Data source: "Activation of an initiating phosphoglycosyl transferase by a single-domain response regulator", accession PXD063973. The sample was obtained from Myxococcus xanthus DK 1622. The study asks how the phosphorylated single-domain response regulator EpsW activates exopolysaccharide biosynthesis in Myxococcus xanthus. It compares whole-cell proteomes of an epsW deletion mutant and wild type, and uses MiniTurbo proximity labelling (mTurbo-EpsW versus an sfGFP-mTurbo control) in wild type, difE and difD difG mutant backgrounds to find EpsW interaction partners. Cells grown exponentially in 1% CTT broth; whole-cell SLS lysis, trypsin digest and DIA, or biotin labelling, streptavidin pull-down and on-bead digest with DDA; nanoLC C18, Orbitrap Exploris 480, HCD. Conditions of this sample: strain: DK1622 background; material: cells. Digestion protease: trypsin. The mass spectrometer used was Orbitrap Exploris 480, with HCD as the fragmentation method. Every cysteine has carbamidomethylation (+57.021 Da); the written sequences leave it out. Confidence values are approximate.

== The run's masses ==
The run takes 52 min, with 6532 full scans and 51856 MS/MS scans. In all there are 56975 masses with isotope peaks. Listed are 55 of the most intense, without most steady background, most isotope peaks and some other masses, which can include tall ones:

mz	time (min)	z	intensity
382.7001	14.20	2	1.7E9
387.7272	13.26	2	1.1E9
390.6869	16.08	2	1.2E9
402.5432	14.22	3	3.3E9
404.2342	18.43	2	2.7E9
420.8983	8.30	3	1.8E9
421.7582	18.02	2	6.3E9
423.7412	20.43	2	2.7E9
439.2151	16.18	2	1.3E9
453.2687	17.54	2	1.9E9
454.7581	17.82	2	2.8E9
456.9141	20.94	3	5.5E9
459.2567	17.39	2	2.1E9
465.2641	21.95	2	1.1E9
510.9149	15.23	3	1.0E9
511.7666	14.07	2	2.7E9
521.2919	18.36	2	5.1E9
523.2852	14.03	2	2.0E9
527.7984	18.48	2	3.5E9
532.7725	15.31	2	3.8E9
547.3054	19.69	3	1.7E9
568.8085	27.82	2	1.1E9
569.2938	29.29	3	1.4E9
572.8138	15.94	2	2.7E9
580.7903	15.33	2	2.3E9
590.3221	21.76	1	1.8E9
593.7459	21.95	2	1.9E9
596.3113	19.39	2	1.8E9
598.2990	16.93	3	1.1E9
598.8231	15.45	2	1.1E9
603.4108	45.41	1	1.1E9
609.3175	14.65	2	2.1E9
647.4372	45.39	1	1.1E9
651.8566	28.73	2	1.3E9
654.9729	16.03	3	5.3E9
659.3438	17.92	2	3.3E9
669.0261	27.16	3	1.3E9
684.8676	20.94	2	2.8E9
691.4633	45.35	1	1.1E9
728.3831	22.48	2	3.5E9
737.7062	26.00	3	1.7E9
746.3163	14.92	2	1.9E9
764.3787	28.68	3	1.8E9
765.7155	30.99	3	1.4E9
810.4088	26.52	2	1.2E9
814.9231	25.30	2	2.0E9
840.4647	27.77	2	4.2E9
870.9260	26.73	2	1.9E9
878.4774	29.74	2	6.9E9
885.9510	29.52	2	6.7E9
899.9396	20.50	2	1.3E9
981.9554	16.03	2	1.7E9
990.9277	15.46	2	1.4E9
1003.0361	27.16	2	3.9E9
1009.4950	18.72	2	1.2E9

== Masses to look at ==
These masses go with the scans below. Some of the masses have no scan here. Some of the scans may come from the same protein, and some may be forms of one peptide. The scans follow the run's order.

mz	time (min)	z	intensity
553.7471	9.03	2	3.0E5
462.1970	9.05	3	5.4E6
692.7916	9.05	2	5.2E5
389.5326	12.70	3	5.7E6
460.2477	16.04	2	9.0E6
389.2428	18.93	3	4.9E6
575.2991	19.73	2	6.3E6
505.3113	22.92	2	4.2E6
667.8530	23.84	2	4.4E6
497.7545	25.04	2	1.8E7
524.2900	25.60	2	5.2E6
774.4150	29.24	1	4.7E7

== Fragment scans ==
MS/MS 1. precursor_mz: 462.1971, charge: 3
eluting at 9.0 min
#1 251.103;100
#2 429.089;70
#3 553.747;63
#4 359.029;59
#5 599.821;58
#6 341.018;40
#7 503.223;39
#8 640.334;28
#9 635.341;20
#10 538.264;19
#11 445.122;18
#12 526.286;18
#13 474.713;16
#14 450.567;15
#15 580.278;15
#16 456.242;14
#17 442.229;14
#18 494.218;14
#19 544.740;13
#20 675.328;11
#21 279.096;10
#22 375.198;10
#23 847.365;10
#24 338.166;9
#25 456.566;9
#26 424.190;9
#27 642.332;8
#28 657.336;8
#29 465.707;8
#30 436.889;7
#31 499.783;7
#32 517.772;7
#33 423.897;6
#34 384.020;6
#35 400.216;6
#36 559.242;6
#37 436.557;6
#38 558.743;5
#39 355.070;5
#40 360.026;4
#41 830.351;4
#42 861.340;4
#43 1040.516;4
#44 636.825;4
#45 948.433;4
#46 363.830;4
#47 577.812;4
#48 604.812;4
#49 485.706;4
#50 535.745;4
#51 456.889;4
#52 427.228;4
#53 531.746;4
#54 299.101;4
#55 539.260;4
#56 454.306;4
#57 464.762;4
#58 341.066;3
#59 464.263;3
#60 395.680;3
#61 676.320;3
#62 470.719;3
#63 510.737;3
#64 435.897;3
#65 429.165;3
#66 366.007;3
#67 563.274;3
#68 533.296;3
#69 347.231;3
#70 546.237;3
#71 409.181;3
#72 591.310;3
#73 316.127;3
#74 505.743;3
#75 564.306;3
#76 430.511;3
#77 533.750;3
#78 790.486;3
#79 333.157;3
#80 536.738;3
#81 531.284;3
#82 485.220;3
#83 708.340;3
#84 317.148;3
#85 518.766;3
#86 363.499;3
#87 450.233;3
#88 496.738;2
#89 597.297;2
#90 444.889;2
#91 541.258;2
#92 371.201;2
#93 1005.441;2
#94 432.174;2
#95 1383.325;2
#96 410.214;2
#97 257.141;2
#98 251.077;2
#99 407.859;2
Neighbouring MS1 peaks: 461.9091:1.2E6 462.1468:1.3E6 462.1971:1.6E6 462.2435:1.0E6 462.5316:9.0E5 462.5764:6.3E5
Leading candidate: DYTGTGDHYEAR (confident)
Annotated peaks:
a2: 251.103
b2: 279.096
int(TGTG): 317.148
y5^2: 338.166
y3: 375.198
y6^2: 395.680
y7^2: 424.190
y8-H2O^2: 465.707
y8^2: 474.713
y9-H2O^2: 494.218
y9^2: 503.223
y4: 538.264
y10-H2O^2: 544.740
y10^2: 553.747
y5: 675.328
y7-NH3: 830.351
y7: 847.365
y8: 948.433
y9: 1005.441

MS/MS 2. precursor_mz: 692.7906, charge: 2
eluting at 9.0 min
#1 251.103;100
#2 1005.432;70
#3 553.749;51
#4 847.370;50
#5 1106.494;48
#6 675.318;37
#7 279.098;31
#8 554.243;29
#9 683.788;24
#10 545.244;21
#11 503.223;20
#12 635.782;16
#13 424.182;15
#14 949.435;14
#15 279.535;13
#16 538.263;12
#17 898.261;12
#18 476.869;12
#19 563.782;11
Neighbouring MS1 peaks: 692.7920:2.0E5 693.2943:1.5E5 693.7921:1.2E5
Same neutral mass as scan 1, at another charge and at about the same time. The peaks in common include scan 1's b2, y4, y5, y7, y7^2, y9, y9^2 and y10^2.
Leading candidate: DYTGTGDHYEAR (fairly confident)
Annotated peaks:
a2: 251.103
b2: 279.098
y7^2: 424.182
y9^2: 503.223
y4: 538.263
y10-NH3^2: 545.244
y10^2: 553.749
y5: 675.318
precursor-H2O^2: 683.788
y7: 847.370
y9: 1005.432
y10: 1106.494

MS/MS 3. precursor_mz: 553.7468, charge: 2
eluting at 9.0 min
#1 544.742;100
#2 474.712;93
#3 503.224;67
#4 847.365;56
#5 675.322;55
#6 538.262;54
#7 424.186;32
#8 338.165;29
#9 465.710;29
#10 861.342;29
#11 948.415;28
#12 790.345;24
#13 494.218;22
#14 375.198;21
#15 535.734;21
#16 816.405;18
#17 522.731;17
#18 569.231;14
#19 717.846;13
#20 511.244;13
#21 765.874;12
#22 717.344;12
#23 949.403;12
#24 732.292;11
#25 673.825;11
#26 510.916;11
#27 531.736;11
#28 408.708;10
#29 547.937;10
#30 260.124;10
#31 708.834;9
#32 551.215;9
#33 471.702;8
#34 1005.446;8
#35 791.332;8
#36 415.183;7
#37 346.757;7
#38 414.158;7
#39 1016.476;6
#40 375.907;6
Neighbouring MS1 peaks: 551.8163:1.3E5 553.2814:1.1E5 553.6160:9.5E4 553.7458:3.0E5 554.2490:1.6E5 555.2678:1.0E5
Relative to scan 2, this peptide measures about 278.09 Da lighter. The two peak together, so the shorter may have broken off the longer in the ion source. The peaks in common include that scan's y4, y5, y7, y7^2, y9 and y9^2.
Leading candidate: TGTGDHYEAR (confident)
Annotated peaks:
b3: 260.124
y5^2: 338.165
y3: 375.198
b5-H2O: 414.158
y7-H2O^2: 415.183
y7^2: 424.186
y8-H2O^2: 465.710
y8^2: 474.712
y9-H2O^2: 494.218
y9^2: 503.224
y4: 538.262
precursor-H2O^2: 544.742
b6-H2O: 551.215
b6: 569.231
y5: 675.322
b7: 732.292
y6: 790.345
y7: 847.365
b8: 861.342
y8: 948.415
y9: 1005.446

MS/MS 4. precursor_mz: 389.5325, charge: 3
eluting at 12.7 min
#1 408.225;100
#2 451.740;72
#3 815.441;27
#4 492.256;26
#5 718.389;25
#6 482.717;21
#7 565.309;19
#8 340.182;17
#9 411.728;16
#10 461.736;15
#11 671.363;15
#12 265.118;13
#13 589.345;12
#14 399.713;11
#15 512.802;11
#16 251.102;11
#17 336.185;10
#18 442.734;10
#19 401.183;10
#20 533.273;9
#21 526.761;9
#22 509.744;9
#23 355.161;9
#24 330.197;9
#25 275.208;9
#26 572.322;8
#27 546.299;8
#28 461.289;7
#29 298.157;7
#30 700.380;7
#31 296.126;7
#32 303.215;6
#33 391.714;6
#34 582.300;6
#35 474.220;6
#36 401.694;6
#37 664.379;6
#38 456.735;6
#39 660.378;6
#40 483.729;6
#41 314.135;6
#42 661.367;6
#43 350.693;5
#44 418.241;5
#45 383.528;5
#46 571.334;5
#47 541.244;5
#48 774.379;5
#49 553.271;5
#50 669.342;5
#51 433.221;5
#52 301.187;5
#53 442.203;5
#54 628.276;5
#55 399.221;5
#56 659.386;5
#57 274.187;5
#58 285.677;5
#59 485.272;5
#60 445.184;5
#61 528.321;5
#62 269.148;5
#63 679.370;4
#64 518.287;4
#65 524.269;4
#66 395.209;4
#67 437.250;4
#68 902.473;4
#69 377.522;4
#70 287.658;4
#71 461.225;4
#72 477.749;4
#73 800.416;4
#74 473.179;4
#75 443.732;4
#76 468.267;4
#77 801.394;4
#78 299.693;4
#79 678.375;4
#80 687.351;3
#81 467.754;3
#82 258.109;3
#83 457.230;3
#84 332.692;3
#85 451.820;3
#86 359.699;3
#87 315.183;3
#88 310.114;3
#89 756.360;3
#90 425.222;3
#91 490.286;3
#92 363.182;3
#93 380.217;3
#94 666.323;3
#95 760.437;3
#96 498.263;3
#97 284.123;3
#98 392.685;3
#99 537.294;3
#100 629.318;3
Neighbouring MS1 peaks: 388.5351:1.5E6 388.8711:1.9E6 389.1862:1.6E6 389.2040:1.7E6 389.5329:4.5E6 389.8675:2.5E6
Leading candidate: TYSPEQWKK (confident)
Annotated peaks:
int(YS): 251.102
int(EQ): 258.109
b2: 265.118
y2: 275.208
int(SPE-H2O): 296.126
int(SPE): 314.135
int(WK): 315.183
y5-H2O^2: 350.693
int(PEQ): 355.161
y5^2: 359.699
precursor-H2O^3: 383.528
y6-H2O^2: 399.221
y6-NH3^2: 399.713
y6^2: 408.225
y7-H2O^2: 442.734
y7^2: 451.740
y3: 461.289
y8-H2O^2: 524.269
y8^2: 533.273
int(PEQW): 541.244
y4-H2O: 571.334
y4-NH3: 572.322
y4: 589.345
y5-H2O: 700.380
y5: 718.389
y6: 815.441
y7: 902.473

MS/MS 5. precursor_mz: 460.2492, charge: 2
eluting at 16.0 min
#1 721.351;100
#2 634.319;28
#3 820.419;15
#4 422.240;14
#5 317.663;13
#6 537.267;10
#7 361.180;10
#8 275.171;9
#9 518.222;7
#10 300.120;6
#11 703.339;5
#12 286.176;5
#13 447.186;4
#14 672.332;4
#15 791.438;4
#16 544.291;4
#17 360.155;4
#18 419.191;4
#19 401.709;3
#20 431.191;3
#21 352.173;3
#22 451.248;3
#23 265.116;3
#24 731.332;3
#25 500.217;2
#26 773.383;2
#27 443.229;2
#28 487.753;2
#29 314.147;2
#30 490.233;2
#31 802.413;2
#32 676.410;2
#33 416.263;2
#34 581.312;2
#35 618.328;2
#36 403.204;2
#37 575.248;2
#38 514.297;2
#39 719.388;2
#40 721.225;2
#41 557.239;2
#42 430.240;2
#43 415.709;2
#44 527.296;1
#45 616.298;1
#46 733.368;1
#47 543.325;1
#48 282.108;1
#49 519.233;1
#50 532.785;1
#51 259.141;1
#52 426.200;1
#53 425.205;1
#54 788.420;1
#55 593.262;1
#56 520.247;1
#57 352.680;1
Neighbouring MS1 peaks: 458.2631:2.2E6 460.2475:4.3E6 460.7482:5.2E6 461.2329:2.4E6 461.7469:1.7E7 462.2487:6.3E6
Leading candidate: VVSPDFAGK (confident)
Annotated peaks:
y3: 275.171
int(SPD-H2O): 282.108
b3: 286.176
int(SPD): 300.120
y6^2: 317.663
y7-H2O^2: 352.173
int(PDF): 360.155
y7^2: 361.180
y8-H2O^2: 401.709
y4: 422.240
int(PDFA): 431.191
int(SPDF): 447.186
y5: 537.267
y6: 634.319
y7-H2O: 703.339
y7: 721.351
b8: 773.383
y8-H2O: 802.413
y8: 820.419

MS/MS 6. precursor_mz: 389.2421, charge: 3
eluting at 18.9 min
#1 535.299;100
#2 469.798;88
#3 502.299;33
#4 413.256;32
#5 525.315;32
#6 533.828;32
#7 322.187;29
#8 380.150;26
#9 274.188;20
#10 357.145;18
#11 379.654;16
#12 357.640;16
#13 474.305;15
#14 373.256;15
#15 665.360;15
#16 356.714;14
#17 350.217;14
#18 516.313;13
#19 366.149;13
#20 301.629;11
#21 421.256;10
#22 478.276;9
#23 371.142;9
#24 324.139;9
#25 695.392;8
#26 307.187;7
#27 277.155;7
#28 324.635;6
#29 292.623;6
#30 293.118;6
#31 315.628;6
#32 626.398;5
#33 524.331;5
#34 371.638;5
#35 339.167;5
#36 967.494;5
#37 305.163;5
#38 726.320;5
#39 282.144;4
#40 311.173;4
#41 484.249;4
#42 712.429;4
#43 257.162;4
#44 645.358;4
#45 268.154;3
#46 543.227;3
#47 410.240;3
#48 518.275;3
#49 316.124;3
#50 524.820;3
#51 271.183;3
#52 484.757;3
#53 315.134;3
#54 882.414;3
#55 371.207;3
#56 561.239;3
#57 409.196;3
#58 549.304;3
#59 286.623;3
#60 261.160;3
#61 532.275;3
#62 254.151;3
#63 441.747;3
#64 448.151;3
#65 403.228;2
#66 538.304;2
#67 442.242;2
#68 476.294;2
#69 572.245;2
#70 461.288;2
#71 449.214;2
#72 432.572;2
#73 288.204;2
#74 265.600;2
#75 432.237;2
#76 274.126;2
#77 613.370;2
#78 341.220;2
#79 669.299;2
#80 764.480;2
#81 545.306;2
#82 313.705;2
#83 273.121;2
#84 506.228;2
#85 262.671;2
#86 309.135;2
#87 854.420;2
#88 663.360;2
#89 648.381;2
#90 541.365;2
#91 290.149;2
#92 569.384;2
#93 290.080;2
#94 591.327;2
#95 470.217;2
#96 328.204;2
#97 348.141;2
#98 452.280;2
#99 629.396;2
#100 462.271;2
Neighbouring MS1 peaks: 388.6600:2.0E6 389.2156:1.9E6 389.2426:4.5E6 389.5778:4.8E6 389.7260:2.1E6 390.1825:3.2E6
Leading candidate: VQLIGNPIRR (confident)
Annotated peaks:
y4-NH3^2: 262.671
y4^2: 271.183
y5^2: 328.204
b3: 341.220
y6^2: 356.714
y7^2: 413.256
y8-NH3^2: 461.288
y8^2: 469.798
y4-NH3: 524.331
y9-NH3^2: 525.315
y9^2: 533.828
y6-NH3: 695.392
y6: 712.429

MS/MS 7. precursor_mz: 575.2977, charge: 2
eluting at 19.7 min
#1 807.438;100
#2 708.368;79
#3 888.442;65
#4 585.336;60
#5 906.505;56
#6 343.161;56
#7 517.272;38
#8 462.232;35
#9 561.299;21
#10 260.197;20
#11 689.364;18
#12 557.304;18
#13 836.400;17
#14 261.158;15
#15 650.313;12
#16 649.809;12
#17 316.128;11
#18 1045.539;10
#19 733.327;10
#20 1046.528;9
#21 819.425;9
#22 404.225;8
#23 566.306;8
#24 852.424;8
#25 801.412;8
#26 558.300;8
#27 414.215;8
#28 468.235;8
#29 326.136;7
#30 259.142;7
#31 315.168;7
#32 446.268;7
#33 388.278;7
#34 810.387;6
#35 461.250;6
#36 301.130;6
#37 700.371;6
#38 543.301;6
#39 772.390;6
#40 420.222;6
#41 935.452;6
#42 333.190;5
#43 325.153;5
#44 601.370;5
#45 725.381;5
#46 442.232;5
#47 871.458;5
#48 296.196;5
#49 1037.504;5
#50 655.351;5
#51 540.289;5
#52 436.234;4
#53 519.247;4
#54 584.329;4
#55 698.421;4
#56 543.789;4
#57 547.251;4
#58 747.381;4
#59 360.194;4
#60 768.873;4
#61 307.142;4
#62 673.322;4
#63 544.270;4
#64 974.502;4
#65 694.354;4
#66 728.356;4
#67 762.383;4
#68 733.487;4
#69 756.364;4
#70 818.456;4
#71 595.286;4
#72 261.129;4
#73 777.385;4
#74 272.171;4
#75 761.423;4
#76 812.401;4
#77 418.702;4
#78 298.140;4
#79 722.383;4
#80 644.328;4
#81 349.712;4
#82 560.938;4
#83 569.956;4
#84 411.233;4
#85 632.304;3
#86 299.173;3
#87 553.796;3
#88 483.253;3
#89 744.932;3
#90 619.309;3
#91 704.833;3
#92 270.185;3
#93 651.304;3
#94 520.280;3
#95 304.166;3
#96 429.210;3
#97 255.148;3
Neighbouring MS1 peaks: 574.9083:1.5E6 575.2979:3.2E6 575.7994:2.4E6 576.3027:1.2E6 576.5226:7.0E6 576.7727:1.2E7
Leading candidate: NEVVFVGTER (confident)
Annotated peaks:
int(FVG): 304.166
a3: 315.168
b3-H2O: 325.153
b3-NH3: 326.136
b3: 343.161
y7^2: 404.225
b4: 442.232
y4: 462.232
y5-NH3: 544.270
y5: 561.299
y6: 708.368
b7-NH3: 728.356
y7: 807.438
y8: 906.505

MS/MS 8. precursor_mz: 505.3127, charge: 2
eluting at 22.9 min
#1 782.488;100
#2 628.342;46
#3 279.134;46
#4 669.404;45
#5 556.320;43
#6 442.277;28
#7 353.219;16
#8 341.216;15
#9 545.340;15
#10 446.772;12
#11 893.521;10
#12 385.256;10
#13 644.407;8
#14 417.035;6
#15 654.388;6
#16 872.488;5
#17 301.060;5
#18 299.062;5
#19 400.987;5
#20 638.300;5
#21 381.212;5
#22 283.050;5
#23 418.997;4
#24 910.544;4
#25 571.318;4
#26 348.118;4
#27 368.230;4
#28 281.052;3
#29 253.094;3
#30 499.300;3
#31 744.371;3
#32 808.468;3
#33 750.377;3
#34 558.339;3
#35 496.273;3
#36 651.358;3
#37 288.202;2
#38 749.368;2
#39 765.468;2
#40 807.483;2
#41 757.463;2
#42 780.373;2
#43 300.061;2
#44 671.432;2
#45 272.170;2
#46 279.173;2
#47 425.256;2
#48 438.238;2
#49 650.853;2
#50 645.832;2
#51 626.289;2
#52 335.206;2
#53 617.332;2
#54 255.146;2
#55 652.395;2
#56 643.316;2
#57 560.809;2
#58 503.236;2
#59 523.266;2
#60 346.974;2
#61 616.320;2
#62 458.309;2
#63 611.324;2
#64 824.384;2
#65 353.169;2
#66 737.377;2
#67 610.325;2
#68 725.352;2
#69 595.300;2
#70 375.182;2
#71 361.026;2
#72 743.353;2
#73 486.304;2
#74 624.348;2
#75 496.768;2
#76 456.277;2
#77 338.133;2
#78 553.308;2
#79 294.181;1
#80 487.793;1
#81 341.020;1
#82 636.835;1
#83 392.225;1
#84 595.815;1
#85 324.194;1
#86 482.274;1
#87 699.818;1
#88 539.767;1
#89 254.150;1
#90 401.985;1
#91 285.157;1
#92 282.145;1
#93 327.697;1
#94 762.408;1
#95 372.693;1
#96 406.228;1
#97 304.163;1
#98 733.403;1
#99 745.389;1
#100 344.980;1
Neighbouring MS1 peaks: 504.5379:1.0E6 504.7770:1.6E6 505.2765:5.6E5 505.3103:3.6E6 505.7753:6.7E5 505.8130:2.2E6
Leading candidate: VQLIGNPIR (confident)
Annotated peaks:
int(IGN): 285.157
y2: 288.202
b3-NH3: 324.194
y6^2: 335.206
b3: 341.216
y3-NH3: 368.230
y3: 385.256
y4-NH3: 482.274
y4: 499.300
y5: 556.320
y6: 669.404
y7-NH3: 765.468
y7: 782.488
y8-NH3: 893.521
y8: 910.544

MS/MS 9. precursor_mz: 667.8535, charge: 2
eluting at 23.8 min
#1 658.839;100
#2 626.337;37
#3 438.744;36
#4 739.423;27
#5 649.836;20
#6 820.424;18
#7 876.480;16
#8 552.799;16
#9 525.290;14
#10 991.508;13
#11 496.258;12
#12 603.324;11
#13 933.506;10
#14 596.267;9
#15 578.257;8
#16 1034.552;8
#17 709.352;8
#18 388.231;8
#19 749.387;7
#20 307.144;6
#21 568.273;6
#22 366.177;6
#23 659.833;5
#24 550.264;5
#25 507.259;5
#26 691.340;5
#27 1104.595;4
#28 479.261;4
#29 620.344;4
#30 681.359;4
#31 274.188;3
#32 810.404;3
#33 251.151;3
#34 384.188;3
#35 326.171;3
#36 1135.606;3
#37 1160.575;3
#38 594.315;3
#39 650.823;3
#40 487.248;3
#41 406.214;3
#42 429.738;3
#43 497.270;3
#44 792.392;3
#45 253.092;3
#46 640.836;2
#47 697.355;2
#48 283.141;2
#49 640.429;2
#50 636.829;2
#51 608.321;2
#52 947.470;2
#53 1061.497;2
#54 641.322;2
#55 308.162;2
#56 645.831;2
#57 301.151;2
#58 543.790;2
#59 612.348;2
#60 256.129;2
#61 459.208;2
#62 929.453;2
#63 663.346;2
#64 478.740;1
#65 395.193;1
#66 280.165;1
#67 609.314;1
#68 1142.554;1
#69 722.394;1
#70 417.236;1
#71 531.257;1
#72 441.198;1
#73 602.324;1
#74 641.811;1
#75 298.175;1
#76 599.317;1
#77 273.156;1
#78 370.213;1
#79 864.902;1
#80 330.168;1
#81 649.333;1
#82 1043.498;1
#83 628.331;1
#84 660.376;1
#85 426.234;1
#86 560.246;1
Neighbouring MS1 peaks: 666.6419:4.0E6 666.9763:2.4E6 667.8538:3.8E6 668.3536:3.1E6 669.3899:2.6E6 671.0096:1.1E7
Leading candidate: AGATTLAELTVCK (confident)
Annotated peaks:
a4: 273.156
b4-H2O: 283.141
b4: 301.151
y2: 307.144
b5-H2O: 384.188
y3: 406.214
b6-H2O: 497.270
y4: 507.259
y5-NH3: 603.324
y5: 620.344
b8-H2O: 697.355
y6: 749.387
y7: 820.424
y8: 933.506
y9: 1034.552
y10: 1135.606

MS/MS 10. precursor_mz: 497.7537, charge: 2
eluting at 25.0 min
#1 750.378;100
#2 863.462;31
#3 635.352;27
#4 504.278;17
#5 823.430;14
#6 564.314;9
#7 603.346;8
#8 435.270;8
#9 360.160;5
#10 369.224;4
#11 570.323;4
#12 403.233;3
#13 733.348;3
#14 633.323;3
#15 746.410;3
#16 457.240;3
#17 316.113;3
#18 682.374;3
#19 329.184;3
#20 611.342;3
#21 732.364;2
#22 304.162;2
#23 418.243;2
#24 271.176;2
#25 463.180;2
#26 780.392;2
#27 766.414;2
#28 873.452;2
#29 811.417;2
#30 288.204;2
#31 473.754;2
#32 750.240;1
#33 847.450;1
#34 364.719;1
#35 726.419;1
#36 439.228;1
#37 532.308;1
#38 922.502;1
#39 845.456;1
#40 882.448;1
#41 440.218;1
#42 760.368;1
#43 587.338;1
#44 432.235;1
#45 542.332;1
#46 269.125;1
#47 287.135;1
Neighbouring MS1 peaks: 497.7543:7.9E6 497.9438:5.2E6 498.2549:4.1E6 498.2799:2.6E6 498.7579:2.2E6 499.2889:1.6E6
Leading candidate: MLDAEFIR (confident)
Annotated peaks:
y2-NH3: 271.176
y2: 288.204
int(DAE): 316.113
b3: 360.160
y3-NH3: 418.243
y7^2: 432.235
y3: 435.270
int(DAEF): 463.180
y4: 564.314
y5: 635.352
y6-H2O: 732.364
y6-NH3: 733.348
y6: 750.378
y7-H2O: 845.456
y7: 863.462
Further peaks fit a co-eluting peptide: LQSQLVGYVTVER, charge 3, m/z 497.94; its peaks: y2 304.162, b3 329.184, y3 403.233, b4 457.240, y4 504.278, b5 570.323, y5 603.346, b7 726.419, y6 766.414, y7 823.430, y8 922.502

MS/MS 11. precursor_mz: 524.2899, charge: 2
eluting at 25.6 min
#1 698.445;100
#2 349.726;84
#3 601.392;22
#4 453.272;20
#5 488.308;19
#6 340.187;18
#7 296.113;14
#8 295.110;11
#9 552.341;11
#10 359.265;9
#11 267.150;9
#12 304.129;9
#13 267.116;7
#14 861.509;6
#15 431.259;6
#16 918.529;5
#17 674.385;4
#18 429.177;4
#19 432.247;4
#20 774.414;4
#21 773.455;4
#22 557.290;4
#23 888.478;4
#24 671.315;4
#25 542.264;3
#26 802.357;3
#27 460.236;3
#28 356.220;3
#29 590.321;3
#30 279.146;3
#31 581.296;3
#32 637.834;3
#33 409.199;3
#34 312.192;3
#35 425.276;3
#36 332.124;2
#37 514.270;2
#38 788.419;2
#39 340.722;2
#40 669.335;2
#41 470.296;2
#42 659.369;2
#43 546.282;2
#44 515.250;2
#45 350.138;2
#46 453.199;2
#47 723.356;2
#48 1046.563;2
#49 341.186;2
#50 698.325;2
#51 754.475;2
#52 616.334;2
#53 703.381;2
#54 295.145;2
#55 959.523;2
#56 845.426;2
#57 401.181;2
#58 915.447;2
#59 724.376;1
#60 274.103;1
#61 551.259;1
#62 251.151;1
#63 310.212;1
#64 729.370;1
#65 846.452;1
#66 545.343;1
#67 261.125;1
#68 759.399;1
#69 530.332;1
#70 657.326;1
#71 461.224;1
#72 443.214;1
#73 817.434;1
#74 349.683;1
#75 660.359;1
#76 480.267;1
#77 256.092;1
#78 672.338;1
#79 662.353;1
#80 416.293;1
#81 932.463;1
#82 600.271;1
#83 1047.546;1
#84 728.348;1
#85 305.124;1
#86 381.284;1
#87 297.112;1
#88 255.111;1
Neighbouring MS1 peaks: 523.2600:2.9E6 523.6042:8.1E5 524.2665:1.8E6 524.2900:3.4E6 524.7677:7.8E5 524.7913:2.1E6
Leading candidate: EGYPLELVK (confident)
Annotated peaks:
int(YP): 261.125
b3-H2O: 332.124
int(PLE): 340.187
y6-H2O^2: 340.722
y6^2: 349.726
b3: 350.138
int(LEL): 356.220
y3: 359.265
b4-H2O: 429.177
y7^2: 431.259
int(PLEL): 453.272
y4-H2O: 470.296
y4: 488.308
b5-H2O: 542.264
int(PLELV): 552.341
y5: 601.392
y6: 698.445
y7: 861.509
y8: 918.529
Further peaks fit a co-eluting peptide: FFIDSADVEEIRK, charge 3, m/z 523.60; its peaks: b2 295.145, y4 545.343, y5 674.385, y6 773.455, y7 888.478

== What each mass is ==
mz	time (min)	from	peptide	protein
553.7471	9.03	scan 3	TGTGDHYEAR	BolA/YrbA family protein (Q1DAS1)
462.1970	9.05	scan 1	DYTGTGDHYEAR	BolA/YrbA family protein (Q1DAS1)
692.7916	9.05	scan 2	DYTGTGDHYEAR	BolA/YrbA family protein (Q1DAS1)
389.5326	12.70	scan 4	TYSPEQWKK	BolA/YrbA family protein (Q1DAS1)
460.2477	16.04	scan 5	VVSPDFAGK	BolA/YrbA family protein (Q1DAS1)
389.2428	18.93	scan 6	VQLIGNPIRR	murG
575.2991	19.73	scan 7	NEVVFVGTER	murG
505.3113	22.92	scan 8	VQLIGNPIR	murG
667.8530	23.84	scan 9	AGATTLAELTVCK	murG
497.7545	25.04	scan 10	MLDAEFIR	BolA/YrbA family protein (Q1DAS1)
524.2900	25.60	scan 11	EGYPLELVK	murG
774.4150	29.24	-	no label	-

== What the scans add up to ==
- Scans 1, 2, 3, 4, 5 and 10: 5 peptides of BolA/YrbA family protein (MXAN_2023, Q1DAS1). These scans cover residues 1-8, 24-44 and 73-81 of its 85 residues.
- Scans 6, 7, 8, 9 and 11: 5 peptides of UDP-N-acetylglucosamine--N-acetylmuramyl-(pentapeptide) pyrophosphoryl-undecaprenol N-acetylglucosamine transferase (murG, Q1D0T0). These scans cover residues 32-41, 51-59, 158-167 and 263-275 of its 383 residues.